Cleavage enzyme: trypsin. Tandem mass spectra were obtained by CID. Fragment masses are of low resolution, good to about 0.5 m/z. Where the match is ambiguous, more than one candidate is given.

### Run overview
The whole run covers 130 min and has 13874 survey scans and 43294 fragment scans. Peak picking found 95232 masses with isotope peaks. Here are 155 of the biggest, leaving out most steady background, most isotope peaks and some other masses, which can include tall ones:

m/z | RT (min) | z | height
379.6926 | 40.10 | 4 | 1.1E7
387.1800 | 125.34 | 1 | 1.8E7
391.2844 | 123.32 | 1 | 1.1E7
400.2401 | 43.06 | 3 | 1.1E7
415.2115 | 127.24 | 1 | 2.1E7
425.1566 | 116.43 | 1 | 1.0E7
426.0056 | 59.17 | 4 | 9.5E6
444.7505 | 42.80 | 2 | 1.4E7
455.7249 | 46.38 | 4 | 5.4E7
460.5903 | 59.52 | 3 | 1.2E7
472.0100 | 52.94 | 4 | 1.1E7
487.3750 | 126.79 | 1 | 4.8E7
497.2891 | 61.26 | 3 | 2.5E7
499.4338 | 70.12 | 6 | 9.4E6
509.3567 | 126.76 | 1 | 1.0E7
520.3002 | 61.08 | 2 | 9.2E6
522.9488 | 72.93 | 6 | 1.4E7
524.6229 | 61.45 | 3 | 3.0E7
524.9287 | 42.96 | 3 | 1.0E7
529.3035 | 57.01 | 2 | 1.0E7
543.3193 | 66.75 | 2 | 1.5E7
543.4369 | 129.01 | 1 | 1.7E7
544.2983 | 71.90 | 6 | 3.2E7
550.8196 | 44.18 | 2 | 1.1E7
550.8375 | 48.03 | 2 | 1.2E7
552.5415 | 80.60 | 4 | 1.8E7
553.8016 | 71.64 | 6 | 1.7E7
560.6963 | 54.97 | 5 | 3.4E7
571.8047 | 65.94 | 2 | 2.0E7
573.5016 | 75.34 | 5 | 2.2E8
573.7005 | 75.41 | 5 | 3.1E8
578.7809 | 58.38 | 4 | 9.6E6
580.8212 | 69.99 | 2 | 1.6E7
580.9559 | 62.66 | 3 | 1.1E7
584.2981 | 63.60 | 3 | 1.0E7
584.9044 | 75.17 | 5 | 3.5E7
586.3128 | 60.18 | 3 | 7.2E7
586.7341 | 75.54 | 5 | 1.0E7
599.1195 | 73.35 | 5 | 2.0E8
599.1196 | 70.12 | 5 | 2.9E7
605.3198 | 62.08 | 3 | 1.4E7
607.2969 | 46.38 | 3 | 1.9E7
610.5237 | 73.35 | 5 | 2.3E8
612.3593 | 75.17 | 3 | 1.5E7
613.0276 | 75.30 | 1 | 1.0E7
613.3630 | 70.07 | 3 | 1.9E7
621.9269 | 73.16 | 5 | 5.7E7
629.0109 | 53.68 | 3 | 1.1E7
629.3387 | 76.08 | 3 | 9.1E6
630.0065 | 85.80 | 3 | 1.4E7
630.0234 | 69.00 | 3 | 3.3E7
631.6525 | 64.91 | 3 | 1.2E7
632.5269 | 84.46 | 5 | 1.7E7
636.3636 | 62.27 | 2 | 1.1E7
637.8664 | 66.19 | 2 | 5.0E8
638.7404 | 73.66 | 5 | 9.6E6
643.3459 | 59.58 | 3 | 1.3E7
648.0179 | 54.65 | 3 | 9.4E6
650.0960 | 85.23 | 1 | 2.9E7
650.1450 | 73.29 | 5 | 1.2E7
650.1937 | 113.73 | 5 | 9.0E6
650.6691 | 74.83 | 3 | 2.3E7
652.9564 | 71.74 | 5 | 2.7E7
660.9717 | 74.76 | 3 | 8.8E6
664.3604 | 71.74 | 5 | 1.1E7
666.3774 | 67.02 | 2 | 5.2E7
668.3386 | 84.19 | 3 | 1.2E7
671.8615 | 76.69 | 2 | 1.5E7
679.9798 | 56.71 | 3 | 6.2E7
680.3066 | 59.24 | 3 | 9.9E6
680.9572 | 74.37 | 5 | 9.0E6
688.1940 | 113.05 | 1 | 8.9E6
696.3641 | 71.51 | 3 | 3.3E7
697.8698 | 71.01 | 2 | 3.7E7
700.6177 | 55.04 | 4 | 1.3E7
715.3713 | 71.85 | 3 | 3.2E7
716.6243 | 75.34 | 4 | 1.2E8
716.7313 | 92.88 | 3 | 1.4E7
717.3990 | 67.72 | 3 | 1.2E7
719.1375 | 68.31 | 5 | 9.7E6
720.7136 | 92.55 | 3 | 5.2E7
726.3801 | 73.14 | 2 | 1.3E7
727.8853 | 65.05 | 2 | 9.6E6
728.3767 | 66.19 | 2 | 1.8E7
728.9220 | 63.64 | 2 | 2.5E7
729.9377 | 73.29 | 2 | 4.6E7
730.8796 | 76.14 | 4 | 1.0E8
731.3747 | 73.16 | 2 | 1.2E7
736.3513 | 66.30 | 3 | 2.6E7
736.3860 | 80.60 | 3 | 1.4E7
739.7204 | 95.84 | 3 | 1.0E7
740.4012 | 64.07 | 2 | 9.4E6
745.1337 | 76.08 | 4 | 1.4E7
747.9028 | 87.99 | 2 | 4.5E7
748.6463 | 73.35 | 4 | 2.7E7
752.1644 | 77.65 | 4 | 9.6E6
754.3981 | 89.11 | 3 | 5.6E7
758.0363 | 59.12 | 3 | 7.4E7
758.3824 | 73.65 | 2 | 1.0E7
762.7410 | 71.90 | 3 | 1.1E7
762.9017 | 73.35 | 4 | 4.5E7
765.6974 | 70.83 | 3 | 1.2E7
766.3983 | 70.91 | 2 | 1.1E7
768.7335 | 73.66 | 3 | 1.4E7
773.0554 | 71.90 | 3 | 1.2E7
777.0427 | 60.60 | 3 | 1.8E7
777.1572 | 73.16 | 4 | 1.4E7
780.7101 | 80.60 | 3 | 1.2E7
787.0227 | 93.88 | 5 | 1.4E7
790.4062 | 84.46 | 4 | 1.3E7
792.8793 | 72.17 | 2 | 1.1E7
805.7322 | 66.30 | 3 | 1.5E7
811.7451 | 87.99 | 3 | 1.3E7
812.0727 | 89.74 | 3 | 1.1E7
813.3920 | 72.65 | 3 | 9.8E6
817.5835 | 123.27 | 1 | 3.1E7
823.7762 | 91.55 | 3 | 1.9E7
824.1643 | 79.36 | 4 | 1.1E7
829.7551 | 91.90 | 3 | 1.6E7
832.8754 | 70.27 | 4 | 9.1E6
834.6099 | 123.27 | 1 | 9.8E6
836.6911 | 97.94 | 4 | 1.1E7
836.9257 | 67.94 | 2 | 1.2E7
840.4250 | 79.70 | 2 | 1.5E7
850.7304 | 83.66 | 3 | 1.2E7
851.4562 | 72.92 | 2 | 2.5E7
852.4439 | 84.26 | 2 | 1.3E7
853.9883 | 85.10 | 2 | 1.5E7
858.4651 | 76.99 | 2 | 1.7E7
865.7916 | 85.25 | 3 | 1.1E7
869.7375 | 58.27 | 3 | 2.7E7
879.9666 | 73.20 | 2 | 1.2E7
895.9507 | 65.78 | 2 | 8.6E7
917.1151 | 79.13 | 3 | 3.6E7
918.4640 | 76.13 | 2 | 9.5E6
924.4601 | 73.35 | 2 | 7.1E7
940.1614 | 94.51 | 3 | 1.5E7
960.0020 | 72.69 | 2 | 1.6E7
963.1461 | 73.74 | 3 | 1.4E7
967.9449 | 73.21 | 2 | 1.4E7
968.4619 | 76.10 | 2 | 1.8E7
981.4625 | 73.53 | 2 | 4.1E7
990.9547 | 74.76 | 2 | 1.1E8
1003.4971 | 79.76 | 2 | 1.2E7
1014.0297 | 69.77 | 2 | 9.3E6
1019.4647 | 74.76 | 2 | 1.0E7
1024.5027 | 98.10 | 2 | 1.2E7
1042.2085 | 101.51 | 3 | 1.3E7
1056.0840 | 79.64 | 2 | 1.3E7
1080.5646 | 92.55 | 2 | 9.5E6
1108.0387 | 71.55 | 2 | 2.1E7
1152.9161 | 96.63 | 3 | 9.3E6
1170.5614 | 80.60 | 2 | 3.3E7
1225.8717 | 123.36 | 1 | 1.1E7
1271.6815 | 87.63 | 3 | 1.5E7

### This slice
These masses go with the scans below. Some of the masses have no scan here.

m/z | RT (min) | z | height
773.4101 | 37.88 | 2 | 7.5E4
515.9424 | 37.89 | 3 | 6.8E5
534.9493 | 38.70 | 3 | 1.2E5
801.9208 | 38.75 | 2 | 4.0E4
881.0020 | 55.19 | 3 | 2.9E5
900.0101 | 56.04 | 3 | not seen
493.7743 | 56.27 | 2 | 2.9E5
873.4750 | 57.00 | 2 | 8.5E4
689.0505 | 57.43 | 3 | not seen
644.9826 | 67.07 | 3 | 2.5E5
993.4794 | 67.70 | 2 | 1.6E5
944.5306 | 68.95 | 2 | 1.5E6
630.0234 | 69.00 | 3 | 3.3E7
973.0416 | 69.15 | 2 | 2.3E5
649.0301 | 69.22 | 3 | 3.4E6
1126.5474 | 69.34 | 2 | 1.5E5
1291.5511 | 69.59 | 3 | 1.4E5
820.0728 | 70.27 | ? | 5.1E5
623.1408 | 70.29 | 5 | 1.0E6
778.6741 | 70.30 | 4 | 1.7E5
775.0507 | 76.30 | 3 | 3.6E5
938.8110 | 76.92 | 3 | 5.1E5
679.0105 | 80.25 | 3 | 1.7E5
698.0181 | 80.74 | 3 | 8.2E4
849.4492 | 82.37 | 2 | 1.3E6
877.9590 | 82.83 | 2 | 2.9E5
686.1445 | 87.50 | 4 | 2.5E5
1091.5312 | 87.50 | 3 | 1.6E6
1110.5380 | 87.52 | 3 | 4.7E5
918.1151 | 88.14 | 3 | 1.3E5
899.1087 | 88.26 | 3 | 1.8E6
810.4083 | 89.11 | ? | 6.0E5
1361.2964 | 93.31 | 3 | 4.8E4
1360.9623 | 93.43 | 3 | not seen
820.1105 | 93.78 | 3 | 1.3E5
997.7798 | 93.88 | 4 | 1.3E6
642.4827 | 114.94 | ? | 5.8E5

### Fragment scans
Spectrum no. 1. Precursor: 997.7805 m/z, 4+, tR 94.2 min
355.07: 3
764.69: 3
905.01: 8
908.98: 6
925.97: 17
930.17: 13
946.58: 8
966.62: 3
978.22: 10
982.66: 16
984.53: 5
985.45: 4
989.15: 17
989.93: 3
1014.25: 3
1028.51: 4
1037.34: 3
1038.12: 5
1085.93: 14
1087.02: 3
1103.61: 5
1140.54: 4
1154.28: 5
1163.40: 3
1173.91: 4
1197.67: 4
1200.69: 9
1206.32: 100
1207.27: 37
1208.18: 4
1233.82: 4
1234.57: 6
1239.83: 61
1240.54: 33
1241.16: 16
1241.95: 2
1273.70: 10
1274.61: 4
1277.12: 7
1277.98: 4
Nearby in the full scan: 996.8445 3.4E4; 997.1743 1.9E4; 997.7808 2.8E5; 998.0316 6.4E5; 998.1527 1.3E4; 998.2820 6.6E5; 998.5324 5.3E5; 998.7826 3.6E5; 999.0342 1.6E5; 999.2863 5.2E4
Proposed peptide: unassigned

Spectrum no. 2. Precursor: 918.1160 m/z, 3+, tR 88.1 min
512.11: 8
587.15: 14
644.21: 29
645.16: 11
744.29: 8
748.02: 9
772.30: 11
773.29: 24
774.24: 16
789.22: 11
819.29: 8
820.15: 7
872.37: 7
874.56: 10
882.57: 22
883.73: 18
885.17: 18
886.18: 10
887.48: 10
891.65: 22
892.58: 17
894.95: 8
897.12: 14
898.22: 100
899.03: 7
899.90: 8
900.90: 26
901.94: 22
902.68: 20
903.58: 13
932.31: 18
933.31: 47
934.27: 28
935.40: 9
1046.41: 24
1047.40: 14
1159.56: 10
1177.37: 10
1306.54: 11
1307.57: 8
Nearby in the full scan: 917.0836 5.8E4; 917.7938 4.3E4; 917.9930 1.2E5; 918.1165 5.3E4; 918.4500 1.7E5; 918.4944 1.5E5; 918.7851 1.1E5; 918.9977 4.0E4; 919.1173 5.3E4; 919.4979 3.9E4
Proposed peptide: SADFVVEAIGDDVGTLGFSVE[Carbamidomethyl]GPSQAK (confidence 0.20); alternatively SADFVVEAIGDDVGTLGFSVEGPSQAK[Carbamidomethyl] (confidence 0.05)
These differ only in where the modification sits.
Marked peaks for the first candidate:
y7 773.29
y17(2+) 882.57
b9 932.31
y6 587.15
b8 819.29
y5-18 512.11
y8 872.37

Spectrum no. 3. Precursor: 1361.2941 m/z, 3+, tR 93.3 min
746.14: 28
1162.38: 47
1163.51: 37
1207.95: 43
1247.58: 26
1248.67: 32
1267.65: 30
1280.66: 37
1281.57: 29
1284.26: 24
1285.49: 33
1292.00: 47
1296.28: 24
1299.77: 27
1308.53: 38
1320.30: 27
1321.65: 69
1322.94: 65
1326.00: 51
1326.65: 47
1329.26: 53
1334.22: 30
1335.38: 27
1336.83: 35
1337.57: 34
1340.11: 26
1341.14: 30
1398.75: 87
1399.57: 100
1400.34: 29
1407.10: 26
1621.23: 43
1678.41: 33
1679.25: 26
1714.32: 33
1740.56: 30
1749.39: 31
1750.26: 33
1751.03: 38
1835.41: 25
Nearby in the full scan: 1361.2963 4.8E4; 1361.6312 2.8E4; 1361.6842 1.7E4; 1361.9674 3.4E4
Proposed peptide: IGNEGLAADLTDDPDTEEALKEFDFLVTAEDGEGAGEAR with an M+1 precursor (confidence 0.35)
Marked peaks:
y26(2+) 1398.75
y12 1162.38
y30(2+) 1621.23
y12+i 1163.51
b24(2+) 1280.66
y31(2+) 1678.41
b13 1285.49
y33(2+) 1749.39
y25-18(2+) 1341.14
y8 746.14

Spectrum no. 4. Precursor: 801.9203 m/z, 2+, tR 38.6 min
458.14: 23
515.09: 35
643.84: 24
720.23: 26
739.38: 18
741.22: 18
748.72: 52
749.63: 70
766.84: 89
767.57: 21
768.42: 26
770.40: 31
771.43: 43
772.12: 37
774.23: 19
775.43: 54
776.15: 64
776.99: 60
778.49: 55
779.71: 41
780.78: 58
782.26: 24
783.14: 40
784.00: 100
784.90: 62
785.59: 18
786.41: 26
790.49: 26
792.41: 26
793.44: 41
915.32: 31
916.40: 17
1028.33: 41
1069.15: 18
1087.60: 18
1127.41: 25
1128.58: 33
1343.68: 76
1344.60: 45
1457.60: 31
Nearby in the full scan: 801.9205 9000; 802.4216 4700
Proposed peptide: VTEE[Carbamidomethyl]NRELVSELK (confidence 0.15); alternatively VTE[Carbamidomethyl]ENRELVSELK (confidence 0.15); alternatively [Carbamidomethyl]-VTEENRELVSELK (confidence 0.15)
These differ only in where the modification sits.
Marked peaks for the first candidate:
b11 1343.68
b11+i 1344.60
b8 1028.33
b7 915.32
b6-18 768.42
b6 786.41
b9 1127.41
y4-18 or b7(2+) 458.14
y9 1087.60
b7+i 916.40

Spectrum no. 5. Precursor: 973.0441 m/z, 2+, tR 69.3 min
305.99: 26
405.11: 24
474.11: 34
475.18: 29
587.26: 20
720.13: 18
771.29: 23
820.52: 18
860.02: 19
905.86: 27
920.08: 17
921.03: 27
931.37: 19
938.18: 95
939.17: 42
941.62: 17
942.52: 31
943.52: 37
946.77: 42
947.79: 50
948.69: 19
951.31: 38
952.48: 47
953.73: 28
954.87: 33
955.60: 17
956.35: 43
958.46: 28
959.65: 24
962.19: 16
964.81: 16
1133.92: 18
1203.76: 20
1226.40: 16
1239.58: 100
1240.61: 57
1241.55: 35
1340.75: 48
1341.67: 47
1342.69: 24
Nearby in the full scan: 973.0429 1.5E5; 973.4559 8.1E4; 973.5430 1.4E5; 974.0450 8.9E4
Proposed peptide: [Carbamidomethyl]-TFVSITPAEVGVLVGKDR (confidence 0.25)
Marked peaks:
y12 1239.58
y12+i 1240.61
y13 1340.75
y13+i 1341.67
b4-18 474.11
y9 942.52
y4 475.18
b2 305.99
b3 405.11
b5-18 587.26
y16(2+) 820.52

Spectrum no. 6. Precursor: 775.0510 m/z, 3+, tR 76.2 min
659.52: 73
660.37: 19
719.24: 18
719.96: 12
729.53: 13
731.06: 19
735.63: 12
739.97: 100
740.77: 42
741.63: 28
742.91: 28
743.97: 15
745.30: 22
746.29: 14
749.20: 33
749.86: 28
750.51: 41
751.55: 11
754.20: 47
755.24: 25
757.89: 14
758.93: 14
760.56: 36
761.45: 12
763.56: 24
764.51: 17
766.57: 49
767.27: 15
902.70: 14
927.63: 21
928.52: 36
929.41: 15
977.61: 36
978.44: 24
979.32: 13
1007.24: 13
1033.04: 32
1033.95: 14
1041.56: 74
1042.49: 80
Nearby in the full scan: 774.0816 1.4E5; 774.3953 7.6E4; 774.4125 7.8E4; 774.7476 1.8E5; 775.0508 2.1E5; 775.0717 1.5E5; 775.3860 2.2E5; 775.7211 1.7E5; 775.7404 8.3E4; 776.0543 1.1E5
Proposed peptide: LQQVEDLSTMATLGNSFFH[Carbamidomethyl]K (confidence 0.20); alternatively LQQVEDLSTM[Carbamidomethyl]ATLGNSFFHK (confidence 0.10)
These differ only in where the modification sits.
Marked peaks for the first candidate:
y18(2+) 1041.56
b12(2+) 659.52
y17(2+) 977.61
y13(2+) 749.20

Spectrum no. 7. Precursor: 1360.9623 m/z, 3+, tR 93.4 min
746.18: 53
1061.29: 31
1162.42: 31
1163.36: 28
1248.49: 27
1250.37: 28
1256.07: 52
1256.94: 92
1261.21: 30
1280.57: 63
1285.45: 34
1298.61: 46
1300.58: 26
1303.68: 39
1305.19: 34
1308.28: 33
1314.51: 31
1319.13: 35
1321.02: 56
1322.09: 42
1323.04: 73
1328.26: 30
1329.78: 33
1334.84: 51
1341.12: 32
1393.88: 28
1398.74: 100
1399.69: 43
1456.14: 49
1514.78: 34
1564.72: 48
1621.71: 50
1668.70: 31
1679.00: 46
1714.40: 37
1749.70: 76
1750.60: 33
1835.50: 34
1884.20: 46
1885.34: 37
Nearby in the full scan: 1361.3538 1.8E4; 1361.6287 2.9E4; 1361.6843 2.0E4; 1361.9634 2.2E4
Proposed peptide: IGNEGLAADLTDDPDTEEALKEFDFLVTAEDGEGAGEAR (confidence 0.60)
Marked peaks:
y26(2+) 1398.74
y33(2+) 1749.70
b24(2+) 1280.57
y8 746.18
y27(2+) 1456.14
b13 1285.45
y12 1162.42
y11 1061.29
b31(2+) 1668.70
y12+i 1163.36

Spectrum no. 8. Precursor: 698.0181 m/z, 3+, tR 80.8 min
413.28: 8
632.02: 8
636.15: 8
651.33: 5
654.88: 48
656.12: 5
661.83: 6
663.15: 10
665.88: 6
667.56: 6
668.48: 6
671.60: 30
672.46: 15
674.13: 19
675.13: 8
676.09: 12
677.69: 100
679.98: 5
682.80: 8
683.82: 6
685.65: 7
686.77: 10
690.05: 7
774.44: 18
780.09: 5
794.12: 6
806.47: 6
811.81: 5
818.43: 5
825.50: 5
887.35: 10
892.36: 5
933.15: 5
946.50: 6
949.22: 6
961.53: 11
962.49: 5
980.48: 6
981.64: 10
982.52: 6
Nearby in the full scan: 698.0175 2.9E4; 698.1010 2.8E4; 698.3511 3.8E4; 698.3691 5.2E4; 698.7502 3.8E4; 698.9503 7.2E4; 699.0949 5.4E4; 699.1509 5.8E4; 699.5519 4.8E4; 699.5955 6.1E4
Proposed peptide: [Carbamidomethyl]-IGDQEFDHLPALLEFYK (confidence 0.25); alternatively IGDQEFDH[Carbamidomethyl]LPALLEFYK (confidence 0.05)
These differ only in where the modification sits.
Marked peaks for the first candidate:
y16(2+) 961.53
b11-18(2+) 632.02
y8 980.48
y15(2+) 933.15
b14(2+) 818.43

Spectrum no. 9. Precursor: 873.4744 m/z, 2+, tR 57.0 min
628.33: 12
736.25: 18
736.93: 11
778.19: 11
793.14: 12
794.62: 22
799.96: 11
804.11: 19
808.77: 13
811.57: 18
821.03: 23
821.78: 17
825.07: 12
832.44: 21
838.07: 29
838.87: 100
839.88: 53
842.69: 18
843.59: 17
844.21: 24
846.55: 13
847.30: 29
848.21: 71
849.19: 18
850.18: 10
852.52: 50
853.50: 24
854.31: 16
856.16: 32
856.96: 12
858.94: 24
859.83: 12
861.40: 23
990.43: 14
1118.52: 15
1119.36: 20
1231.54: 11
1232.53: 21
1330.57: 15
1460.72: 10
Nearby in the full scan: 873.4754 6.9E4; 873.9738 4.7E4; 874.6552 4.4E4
Proposed peptide: [Carbamidomethyl]-TKEVIQEWSLTNIK (confidence 0.35)
Marked peaks:
y7 861.40
y13(2+) 794.62
y9 1118.52
y11 1330.57
y8 990.43
b5 628.33
y10 1231.54

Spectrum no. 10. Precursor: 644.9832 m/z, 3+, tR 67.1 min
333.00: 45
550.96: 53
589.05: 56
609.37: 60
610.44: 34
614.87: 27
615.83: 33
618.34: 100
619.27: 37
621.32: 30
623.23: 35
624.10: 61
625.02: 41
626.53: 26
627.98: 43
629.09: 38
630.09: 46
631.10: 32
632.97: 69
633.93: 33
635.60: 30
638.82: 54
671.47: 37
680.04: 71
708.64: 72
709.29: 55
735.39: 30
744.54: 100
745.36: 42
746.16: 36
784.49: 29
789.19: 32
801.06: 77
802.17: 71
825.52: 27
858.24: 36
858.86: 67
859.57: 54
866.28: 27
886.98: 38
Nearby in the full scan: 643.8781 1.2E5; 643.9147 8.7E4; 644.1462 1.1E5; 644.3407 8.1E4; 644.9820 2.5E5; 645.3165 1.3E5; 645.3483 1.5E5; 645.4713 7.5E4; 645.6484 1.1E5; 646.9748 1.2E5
Proposed peptide: C[Carbamidomethyl]GDLEEELK[Carbamidomethyl]NVTNNLK (confidence 0.30); alternatively C[Carbamidomethyl]GDLEEE[Carbamidomethyl]LKNVTNNLK (confidence 0.20); alternatively C[Carbamidomethyl]GDLEE[Carbamidomethyl]ELKNVTNNLK (confidence 0.15)
These differ only in where the modification sits.
Marked peaks for the first candidate:
y12(2+) 744.54
y13(2+) 801.06
y11(2+) 680.04
y5 589.05
p-18(3+) 638.82
y9(2+) 550.96
b3 333.00
y15(2+) 886.98
y14(2+) 858.24
b10(2+) 623.23

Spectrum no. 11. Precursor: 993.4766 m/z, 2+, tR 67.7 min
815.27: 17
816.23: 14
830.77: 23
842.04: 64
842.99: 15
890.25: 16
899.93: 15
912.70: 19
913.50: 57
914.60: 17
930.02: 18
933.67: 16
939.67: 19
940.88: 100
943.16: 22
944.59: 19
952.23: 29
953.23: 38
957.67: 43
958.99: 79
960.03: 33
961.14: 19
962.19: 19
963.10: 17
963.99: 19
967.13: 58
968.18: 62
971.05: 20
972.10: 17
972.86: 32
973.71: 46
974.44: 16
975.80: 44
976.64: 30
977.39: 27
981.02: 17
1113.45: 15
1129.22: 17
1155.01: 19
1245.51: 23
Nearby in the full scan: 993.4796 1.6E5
Proposed peptide: no peptide assigned

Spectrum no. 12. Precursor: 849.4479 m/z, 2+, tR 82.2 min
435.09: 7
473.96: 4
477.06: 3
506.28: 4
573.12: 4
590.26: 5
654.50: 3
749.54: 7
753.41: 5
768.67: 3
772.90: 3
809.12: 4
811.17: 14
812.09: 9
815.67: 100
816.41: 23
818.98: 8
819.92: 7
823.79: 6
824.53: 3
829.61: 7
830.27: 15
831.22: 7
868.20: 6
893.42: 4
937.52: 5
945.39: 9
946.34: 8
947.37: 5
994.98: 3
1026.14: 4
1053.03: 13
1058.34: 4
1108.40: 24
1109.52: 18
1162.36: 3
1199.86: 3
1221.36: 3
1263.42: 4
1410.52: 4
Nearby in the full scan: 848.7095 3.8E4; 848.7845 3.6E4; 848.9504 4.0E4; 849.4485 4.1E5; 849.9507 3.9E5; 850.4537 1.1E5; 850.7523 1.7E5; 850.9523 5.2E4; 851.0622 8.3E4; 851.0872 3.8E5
Proposed peptide: VTFEIYDPNLAFLR (confidence 0.99)
Marked peaks:
y9 1108.40
y9+i 1109.52
y7 830.27
y8 945.39
y3 435.09
y7+i 831.22
b7 868.20
b6 753.41
b5 590.26
b12 1410.52
b11 1263.42
y4 506.28
y10 1221.36
b4 477.06

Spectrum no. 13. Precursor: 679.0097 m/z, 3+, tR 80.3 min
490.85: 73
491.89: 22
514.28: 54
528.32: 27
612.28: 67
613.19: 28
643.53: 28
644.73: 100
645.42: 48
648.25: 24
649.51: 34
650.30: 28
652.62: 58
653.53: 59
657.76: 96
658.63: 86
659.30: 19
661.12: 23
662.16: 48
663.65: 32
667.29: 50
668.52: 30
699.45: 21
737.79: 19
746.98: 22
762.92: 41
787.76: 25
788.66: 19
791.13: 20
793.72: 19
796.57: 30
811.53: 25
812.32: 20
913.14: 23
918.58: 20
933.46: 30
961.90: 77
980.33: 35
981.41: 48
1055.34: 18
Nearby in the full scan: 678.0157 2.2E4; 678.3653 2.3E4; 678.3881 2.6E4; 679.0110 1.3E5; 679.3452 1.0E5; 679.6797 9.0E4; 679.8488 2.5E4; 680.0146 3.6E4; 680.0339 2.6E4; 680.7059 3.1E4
Proposed peptide: IGDQEFDHLPALLEFYK (confidence 0.90)
Marked peaks:
y16(2+) 961.90
y8(2+) 490.85
b11(2+) 612.28
y15(2+) 933.46
b9(2+) 528.32
y13(2+) 811.53
y12(2+) 746.98
y5 699.45
b9 1055.34

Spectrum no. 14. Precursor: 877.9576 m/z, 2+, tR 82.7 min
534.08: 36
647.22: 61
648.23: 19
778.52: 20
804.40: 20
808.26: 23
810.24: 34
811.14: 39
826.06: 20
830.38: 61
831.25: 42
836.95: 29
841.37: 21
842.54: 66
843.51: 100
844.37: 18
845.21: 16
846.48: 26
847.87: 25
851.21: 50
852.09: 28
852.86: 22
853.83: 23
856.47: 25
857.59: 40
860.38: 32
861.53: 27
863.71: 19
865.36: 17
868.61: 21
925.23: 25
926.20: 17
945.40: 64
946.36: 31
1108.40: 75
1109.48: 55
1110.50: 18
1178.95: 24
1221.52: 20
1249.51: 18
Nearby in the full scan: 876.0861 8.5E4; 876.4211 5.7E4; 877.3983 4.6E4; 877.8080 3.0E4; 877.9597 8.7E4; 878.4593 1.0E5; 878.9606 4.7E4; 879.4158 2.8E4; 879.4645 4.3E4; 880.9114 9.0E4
Proposed peptide: [Carbamidomethyl]-VTFEIYDPNLAFLR (confidence 0.35)
Marked peaks:
y9 1108.40
y8 945.40
y7 830.38
b5 647.22
y9+i 1109.48
y7+i 831.25
b4 534.08
b6 810.24
y8+i 946.36
b7 925.23
y10 1221.52
b5+i 648.23
b10 1249.51
b7+i 926.20

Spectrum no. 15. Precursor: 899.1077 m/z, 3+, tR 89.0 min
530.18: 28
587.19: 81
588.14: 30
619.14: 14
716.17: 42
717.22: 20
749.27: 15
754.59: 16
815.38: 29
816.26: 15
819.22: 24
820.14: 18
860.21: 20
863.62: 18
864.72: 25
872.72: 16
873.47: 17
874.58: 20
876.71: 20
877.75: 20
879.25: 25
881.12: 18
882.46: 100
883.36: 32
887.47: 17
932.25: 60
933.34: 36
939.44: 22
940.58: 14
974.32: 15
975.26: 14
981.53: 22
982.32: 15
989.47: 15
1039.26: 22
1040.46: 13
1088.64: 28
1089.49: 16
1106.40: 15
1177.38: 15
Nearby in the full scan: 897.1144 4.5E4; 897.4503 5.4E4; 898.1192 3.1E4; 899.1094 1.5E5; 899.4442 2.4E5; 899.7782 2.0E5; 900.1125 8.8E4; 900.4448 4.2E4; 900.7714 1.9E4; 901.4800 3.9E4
Proposed peptide: SADFVVEAIGDDVGTLGFSVEGPSQAK (confidence 0.90)
Marked peaks:
y18(2+) 882.46
y6 587.19
b9 932.25
y7 716.17
b9+i 933.34
y6+i 588.14
y8 815.38
y22(2+) 1088.64
y5 530.18
b8 819.22
b20-18(2+) 981.53
y7+i 717.22
y18-18(2+) 873.47
y11 1106.40
y20(2+) 974.32
b10 989.47
y8+i 816.26
b6 619.14

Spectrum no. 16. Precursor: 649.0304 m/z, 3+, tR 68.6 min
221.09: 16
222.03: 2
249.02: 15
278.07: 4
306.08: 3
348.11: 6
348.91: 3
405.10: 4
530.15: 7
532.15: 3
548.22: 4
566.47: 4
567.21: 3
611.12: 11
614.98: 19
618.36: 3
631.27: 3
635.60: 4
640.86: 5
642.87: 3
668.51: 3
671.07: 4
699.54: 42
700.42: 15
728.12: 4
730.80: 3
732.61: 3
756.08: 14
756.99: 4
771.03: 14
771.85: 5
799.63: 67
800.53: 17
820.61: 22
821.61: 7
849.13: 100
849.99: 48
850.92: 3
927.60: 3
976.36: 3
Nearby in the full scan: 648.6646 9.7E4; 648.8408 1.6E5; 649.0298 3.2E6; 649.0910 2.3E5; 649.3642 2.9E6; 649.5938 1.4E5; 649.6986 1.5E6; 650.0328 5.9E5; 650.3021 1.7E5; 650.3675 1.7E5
Proposed peptide: TFVSITPAEVGVLVGKD[Carbamidomethyl]R (confidence 0.15); alternatively TFVSITPAEVGVLVGK[Carbamidomethyl]DR (confidence 0.15); alternatively TFVSITPAE[Carbamidomethyl]VGVLVGKDR (confidence 0.05)
These differ only in where the modification sits.
Marked peaks for the first candidate:
y16(2+) 849.13
y15(2+) 799.63
y13(2+) 699.54
a2 221.09
b2 249.02
y14(2+) 756.08
b5-18 530.15
b3 348.11
b5 548.22
y4 532.15

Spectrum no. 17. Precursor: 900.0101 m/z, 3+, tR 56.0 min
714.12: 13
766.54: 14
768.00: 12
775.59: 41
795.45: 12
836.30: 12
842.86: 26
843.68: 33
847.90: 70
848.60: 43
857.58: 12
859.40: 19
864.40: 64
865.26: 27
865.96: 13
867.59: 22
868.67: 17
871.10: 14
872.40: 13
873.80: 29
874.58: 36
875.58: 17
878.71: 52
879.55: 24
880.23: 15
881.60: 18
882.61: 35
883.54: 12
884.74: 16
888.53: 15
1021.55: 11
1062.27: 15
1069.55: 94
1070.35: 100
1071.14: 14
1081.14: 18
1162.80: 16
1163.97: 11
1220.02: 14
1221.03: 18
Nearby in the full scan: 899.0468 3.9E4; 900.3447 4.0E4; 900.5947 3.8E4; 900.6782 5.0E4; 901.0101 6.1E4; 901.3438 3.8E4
Proposed peptide: [Carbamidomethyl]-DSDWPFC[Carbamidomethyl]SDDDWNHKC[Carbamidomethyl]PSGC[Carbamidomethyl]R (confidence 0.25); alternatively D[Carbamidomethyl]SDWPFC[Carbamidomethyl]SDDDWNHKC[Carbamidomethyl]PSGC[Carbamidomethyl]R (confidence 0.10)
These differ only in where the modification sits.
Marked peaks for the first candidate:
y17(2+) 1069.55
y7 864.40
y18(3+) 775.59
y7+i 865.26
y20(3+) 842.86
y14(2+) 867.59
y18(2+) 1162.80
b16(2+) 1062.27
y19(2+) 1220.02
y12(2+) 766.54

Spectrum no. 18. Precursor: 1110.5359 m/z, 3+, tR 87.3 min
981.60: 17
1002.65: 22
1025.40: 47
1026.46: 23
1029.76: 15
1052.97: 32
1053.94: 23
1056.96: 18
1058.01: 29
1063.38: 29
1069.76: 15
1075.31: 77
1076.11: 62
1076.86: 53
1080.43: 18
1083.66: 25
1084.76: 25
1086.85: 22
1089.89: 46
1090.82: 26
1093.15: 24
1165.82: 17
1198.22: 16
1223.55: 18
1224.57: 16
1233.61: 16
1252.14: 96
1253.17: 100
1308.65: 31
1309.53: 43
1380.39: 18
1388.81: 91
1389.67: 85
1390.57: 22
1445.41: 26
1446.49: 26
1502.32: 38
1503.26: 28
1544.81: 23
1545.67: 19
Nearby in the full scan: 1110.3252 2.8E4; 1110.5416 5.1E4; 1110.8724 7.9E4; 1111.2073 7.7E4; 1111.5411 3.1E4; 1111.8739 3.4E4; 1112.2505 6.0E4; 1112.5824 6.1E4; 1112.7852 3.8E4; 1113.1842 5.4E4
Proposed peptide: unassigned

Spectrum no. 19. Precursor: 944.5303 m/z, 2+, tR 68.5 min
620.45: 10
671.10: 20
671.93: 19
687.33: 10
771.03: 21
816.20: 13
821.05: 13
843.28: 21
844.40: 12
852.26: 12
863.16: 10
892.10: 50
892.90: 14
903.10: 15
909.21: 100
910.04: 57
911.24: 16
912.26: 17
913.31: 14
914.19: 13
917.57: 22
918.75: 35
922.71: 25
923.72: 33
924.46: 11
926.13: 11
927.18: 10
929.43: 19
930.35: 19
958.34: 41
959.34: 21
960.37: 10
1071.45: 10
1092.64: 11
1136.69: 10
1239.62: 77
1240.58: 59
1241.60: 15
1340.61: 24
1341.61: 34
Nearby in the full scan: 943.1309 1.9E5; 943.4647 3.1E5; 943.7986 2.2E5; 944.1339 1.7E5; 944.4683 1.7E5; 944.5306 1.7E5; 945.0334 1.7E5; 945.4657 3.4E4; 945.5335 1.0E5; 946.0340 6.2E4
Proposed peptide: TFVSITPAEVGVLVGKDR (confidence 0.90)
Marked peaks:
y12 1239.62
y12+i 1240.58
y13 1340.61
y8 843.28
y15(2+) 771.03
y13(2+) 671.10
y8+i 844.40
y9-18 924.46
y12(2+) 620.45
y10 1071.45
y6 687.33

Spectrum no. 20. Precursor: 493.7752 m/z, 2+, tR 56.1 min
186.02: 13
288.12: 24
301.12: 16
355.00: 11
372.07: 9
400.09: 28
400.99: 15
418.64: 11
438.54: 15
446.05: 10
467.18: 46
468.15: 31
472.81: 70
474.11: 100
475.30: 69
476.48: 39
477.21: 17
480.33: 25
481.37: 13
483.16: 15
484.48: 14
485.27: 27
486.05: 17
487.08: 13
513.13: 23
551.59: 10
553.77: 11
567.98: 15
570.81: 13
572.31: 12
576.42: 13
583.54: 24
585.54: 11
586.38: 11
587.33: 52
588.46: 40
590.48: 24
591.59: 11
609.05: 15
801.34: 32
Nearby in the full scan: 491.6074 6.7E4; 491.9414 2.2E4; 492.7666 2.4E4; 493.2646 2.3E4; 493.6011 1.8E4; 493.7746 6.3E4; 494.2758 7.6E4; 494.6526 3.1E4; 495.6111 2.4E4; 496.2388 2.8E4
Proposed peptide: [Carbamidomethyl]-AGDVLWLR (confidence 0.60)
Marked peaks:
y3 474.11
y4 587.33
y6 801.34
b4 400.09
y2 288.12
b5 513.13
b3 301.12
b2 186.02
a4 372.07

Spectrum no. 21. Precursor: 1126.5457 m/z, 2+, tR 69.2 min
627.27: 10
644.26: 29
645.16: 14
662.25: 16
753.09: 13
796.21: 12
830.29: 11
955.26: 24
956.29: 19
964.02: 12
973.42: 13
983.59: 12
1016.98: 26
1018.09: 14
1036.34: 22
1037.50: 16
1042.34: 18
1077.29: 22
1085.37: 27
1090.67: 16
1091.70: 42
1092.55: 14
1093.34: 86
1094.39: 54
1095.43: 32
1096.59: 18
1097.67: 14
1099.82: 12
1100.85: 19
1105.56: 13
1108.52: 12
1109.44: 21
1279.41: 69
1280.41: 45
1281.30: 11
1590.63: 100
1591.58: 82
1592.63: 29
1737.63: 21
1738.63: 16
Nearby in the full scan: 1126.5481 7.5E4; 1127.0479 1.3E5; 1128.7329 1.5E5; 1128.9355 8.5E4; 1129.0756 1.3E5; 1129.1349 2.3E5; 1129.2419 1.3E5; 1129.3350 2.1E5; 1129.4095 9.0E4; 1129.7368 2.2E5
Proposed peptide: TSVNLFPTISVGPSVDSSC[Carbamidomethyl]ER (confidence 0.90)
Marked peaks:
y15 1590.63
y10 1093.34
y15+i 1591.58
y12 1279.41
y10+i 1094.39
y12+i 1280.41
b6-18 644.26
y9 1036.34
y16 1737.63
y16+i 1738.63
b6 662.25
y9+i 1037.50
b9 973.42
y6 753.09

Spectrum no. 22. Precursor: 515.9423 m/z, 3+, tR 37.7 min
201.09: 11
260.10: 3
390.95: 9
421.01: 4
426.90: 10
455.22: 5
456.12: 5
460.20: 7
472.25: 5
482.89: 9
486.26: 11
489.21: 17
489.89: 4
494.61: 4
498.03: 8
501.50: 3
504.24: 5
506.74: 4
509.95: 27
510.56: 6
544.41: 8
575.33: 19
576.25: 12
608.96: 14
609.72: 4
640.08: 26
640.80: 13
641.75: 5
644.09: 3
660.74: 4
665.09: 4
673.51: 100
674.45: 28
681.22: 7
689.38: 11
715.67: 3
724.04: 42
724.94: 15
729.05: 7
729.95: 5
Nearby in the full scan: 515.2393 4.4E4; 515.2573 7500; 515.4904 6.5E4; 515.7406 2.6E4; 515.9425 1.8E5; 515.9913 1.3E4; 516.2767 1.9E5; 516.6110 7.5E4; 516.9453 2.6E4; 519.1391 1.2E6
Proposed peptide: VTEENRELVSELK (confidence 0.99)
Marked peaks:
y11(2+) 673.51
y12(2+) 724.04
p-18(3+) 509.95
y5 575.33
y10(2+) 608.96
b2 201.09
b8(2+) 486.26
y9(2+) 544.41
b11(2+) 644.09
y2 260.10

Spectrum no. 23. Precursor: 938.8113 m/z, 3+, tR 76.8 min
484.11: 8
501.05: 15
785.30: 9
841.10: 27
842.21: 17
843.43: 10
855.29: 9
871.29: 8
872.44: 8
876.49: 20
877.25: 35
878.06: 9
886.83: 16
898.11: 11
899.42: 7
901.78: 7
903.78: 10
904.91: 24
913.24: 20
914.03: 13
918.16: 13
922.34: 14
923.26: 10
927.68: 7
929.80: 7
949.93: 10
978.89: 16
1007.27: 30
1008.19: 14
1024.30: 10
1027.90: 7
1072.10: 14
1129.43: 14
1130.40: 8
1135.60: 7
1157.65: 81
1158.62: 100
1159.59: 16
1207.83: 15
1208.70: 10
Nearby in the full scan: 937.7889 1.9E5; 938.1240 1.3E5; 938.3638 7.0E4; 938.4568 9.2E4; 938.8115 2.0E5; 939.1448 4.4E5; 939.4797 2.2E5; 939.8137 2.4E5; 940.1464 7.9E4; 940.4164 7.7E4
Proposed peptide: DATNVGDEGGFAPNILENKEALE[Carbamidomethyl]LLK (confidence 0.30)
Marked peaks:
y21(2+) 1157.65
y18(2+) 1007.27
y14(2+) 841.10
y15(2+) 876.49
y17(2+) 978.89
y8(2+) or b5 501.05
y20(2+) 1129.43
y16(2+) 949.93
b8-17 785.30
y7 872.44
b5-17 484.11

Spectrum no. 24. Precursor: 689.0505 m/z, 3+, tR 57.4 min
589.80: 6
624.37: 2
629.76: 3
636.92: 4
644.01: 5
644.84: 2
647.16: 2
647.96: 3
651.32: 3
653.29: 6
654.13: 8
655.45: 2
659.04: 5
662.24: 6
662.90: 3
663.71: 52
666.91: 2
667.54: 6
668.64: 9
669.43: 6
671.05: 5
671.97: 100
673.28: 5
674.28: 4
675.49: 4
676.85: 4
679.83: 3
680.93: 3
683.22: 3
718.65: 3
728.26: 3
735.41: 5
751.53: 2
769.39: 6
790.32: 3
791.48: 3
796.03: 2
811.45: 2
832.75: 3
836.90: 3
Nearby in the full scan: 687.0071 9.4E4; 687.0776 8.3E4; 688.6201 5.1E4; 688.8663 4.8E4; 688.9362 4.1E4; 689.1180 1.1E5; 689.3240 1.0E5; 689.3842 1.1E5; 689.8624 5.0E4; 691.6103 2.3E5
Proposed peptide: LRASFSKPLFQTVAAIC[Carbamidomethyl]R (confidence 0.60)
Marked peaks:
b6 662.24

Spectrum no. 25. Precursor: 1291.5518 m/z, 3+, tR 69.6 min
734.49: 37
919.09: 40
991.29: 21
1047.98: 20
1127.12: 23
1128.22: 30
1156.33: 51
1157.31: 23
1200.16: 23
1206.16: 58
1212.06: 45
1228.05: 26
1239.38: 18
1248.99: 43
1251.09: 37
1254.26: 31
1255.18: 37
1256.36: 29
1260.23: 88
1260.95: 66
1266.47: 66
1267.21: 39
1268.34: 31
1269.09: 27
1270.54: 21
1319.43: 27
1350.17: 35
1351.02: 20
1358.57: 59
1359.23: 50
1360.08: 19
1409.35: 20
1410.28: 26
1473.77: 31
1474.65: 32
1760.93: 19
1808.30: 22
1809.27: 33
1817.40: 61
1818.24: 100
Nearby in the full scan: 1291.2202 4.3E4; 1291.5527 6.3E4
Proposed peptide: GFGSFRFPSGNQGGAGPSQGSGGGTGGSVYTEDNDDDLYG with an M+1 precursor (confidence 0.90)
Marked peaks:
b38(2+) 1817.40
b30(2+) 1358.57
y10 1156.33
b19(2+) 919.09
b15(2+) 734.49
b32(2+) 1473.77
y11 1319.43
b25(2+) 1127.12
y10+i 1157.31
b38-18(2+) 1808.30
b21(2+) 991.29
b31(2+) 1409.35
b23(2+) 1047.98
b37(2+) 1760.93

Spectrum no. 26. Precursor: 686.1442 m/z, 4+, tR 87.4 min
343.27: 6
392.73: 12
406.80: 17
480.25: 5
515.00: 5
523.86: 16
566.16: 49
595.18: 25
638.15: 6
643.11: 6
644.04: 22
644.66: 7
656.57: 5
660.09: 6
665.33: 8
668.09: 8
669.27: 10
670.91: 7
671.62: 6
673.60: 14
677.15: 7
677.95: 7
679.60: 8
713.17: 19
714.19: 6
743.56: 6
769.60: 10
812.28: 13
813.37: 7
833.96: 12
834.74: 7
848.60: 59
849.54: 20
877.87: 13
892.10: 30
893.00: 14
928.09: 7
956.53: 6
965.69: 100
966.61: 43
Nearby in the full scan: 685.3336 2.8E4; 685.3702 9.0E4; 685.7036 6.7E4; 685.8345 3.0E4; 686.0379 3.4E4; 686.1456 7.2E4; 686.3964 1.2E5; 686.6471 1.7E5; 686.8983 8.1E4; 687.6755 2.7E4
Proposed peptide: NQDKNIVFSPLSISAALALVSLGAKGK (confidence 0.90)
Marked peaks:
y20(2+) 965.69
y18(2+) 848.60
y18(3+) 566.16
y19(2+) 892.10
y19(3+) 595.18
b6 713.17
b7(2+) 406.80
b9(2+) 523.86
b7 812.28
y25(3+) 833.96
b7+i 813.37
b6+i 714.19
y16(2+) 743.56
b8(2+) 480.25

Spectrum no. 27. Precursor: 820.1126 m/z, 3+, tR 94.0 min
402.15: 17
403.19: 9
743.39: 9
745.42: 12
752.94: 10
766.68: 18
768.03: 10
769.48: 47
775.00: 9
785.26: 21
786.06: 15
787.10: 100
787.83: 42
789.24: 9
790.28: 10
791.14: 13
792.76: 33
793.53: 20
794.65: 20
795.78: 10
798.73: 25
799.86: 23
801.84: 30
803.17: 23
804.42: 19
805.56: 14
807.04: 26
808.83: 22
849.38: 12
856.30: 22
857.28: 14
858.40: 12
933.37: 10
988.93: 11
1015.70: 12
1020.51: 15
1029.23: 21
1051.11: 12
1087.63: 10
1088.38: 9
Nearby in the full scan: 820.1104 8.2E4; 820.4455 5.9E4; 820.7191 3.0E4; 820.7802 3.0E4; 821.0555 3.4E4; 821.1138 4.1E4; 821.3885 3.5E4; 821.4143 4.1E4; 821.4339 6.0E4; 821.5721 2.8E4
Proposed peptide: [Carbamidomethyl]-TVEVPYKGDVENTILDILGGLR (confidence 0.15); alternatively TVEVPYKGDVE[Carbamidomethyl]NTILDILGGLR (confidence 0.15)
These differ only in where the modification sits.
Marked peaks for the first candidate:
y15(2+) 792.76
b14(2+) 801.84
b18(2+) 1029.23
y4 402.15
b13(2+) 745.42
y7 743.39

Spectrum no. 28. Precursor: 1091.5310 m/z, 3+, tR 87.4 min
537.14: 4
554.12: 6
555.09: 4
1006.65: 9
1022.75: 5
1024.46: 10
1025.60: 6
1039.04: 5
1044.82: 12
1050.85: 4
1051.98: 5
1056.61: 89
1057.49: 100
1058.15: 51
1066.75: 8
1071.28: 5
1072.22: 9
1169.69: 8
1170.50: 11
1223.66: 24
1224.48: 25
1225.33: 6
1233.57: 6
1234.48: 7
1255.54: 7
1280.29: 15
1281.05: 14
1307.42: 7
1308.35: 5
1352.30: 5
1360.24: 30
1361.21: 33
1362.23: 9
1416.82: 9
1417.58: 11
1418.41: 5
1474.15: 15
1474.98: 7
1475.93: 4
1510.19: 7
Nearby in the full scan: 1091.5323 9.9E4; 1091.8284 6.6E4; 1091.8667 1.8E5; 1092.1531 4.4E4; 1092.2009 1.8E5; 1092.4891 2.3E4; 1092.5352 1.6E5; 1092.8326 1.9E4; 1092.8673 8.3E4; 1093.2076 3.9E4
Proposed peptide: AAIANLC[Carbamidomethyl]IGDLITAIDGEDTSSMTHLEAQNK (confidence 0.60)
Marked peaks:
b21(2+) 1058.15
y25(2+) 1360.24
y23(2+) 1223.66
y24(2+) 1280.29
y27(2+) 1474.15
y19(2+) 1024.46
y20-18(2+) 1072.22
y26(2+) 1416.82
y28(3+) 1006.65

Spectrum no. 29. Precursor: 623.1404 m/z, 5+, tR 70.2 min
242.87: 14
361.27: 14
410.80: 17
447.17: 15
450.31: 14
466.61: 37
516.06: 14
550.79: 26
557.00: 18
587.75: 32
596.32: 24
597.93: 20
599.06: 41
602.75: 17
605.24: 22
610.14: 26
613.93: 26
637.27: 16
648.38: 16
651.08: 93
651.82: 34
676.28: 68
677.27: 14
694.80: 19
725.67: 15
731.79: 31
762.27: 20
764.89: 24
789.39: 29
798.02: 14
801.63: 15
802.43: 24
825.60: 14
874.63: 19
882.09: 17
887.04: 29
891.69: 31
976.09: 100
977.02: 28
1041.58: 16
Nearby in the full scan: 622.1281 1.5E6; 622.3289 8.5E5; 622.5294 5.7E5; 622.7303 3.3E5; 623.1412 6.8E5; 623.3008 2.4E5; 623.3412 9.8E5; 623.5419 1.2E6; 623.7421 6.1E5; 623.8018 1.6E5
Proposed peptide: SRPHENVVVSPHGIASILGMLQLGADGKTK (confidence 0.90)
Marked peaks:
b19(2+) 976.09
b19(3+) 651.08
y7 676.28
y22(3+) 731.79
y18(2+) 887.04
y8 789.39
b7-18 or y16(2+) 802.43
y23(3+) 764.89
b17-18(2+) 882.09
b7(2+) 410.80
b20(2+) 1041.58
y24(3+) 798.02
y7+i 677.27
y10(2+) 516.06
b6(2+) 361.27
b16-18(2+) 825.60

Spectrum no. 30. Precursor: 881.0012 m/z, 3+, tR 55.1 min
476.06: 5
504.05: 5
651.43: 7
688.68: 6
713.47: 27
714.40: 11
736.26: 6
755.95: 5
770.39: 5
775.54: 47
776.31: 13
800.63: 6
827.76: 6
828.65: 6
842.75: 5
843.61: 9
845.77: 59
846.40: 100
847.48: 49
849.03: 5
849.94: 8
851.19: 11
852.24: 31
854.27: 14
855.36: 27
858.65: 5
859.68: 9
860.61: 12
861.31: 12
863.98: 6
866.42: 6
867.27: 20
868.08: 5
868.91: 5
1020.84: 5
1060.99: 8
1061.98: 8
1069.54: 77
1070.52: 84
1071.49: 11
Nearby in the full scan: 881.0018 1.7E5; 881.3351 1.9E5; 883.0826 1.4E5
Proposed peptide: DSDWPFC[Carbamidomethyl]SDDDWNHKC[Carbamidomethyl]PSGC[Carbamidomethyl]R (confidence 0.90)
Marked peaks:
y7-18 846.40
y17(2+) 1069.54
y7-18+i 847.48
y18(3+) 775.54
y17(3+) 713.47
y14(2+) 867.27
y10(2+) 651.43
y6 736.26
b4 504.05
y16(2+) 1020.84

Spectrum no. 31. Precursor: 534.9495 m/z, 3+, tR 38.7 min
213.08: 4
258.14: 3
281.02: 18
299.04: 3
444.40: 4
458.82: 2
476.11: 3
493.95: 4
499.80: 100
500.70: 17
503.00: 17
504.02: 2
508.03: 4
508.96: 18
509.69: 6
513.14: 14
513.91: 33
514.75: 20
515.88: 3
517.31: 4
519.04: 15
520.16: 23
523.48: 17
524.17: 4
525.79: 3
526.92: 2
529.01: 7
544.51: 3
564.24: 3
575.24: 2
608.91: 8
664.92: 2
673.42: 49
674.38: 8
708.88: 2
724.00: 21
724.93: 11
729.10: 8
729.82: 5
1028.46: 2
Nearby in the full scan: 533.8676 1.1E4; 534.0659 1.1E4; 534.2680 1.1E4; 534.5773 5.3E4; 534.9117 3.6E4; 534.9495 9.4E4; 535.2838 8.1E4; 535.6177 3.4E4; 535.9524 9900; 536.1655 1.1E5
Relative to scan 22, this peptide measures about 57.02 Da heavier. The peaks in common include scan 22's y5, y9(2+), y10(2+), y11(2+) and y12(2+). Shifted by that mass: that scan's b2 to 258.14.
Proposed peptide: [Carbamidomethyl]-VTEENRELVSELK (confidence 0.85)
Marked peaks:
y11(2+) 673.42
y12(2+) 724.00
b12(2+) 729.10
y10(2+) 608.91
p-18(3+) 529.01
b9(2+) 564.24
y9(2+) 544.51
y4 476.11
b2 258.14
y5 575.24
b8 1028.46

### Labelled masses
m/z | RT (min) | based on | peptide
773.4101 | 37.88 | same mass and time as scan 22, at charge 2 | VTEENRELVSELK
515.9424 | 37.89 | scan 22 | VTEENRELVSELK
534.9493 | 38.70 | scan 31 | [Carbamidomethyl]-VTEENRELVSELK
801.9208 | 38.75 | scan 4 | VTEE[Carbamidomethyl]NRELVSELK (only a guess)
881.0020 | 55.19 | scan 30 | DSDWPFC[Carbamidomethyl]SDDDWNHKC[Carbamidomethyl]PSGC[Carbamidomethyl]R
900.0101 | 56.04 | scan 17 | [Carbamidomethyl]-DSDWPFC[Carbamidomethyl]SDDDWNHKC[Carbamidomethyl]PSGC[Carbamidomethyl]R (only a guess)
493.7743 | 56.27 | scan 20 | [Carbamidomethyl]-AGDVLWLR (uncertain)
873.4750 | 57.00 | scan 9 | [Carbamidomethyl]-TKEVIQEWSLTNIK (only a guess)
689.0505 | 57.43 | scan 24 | LRASFSKPLFQTVAAIC[Carbamidomethyl]R (uncertain)
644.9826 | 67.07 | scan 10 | C[Carbamidomethyl]GDLEEELK[Carbamidomethyl]NVTNNLK (only a guess)
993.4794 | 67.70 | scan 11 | unlabelled
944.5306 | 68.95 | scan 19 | TFVSITPAEVGVLVGKDR
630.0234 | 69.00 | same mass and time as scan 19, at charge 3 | TFVSITPAEVGVLVGKDR
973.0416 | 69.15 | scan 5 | [Carbamidomethyl]-TFVSITPAEVGVLVGKDR (only a guess)
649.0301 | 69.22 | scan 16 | TFVSITPAEVGVLVGKD[Carbamidomethyl]R (only a guess)
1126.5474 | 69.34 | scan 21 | TSVNLFPTISVGPSVDSSC[Carbamidomethyl]ER
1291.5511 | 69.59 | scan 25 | GFGSFRFPSGNQGGAGPSQGSGGGTGGSVYTEDNDDDLYG with an M+1 precursor
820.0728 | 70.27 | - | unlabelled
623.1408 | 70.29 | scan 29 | SRPHENVVVSPHGIASILGMLQLGADGKTK
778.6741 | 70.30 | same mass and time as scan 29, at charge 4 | SRPHENVVVSPHGIASILGMLQLGADGKTK
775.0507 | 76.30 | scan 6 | LQQVEDLSTMATLGNSFFH[Carbamidomethyl]K (only a guess)
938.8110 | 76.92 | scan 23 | DATNVGDEGGFAPNILENKEALE[Carbamidomethyl]LLK (only a guess)
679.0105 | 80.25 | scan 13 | IGDQEFDHLPALLEFYK
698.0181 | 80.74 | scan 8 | [Carbamidomethyl]-IGDQEFDHLPALLEFYK (only a guess)
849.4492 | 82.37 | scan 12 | VTFEIYDPNLAFLR
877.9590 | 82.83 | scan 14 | [Carbamidomethyl]-VTFEIYDPNLAFLR (only a guess)
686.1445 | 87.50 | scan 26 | NQDKNIVFSPLSISAALALVSLGAKGK
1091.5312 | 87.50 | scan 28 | AAIANLC[Carbamidomethyl]IGDLITAIDGEDTSSMTHLEAQNK (uncertain)
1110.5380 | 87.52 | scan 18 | unlabelled
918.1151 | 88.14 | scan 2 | SADFVVEAIGDDVGTLGFSVE[Carbamidomethyl]GPSQAK (only a guess)
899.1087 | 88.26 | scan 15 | SADFVVEAIGDDVGTLGFSVEGPSQAK
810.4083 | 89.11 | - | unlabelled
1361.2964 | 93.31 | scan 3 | IGNEGLAADLTDDPDTEEALKEFDFLVTAEDGEGAGEAR with an M+1 precursor (only a guess)
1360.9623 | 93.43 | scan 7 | IGNEGLAADLTDDPDTEEALKEFDFLVTAEDGEGAGEAR (uncertain)
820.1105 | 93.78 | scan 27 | [Carbamidomethyl]-TVEVPYKGDVENTILDILGGLR (only a guess)
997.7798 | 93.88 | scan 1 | unlabelled
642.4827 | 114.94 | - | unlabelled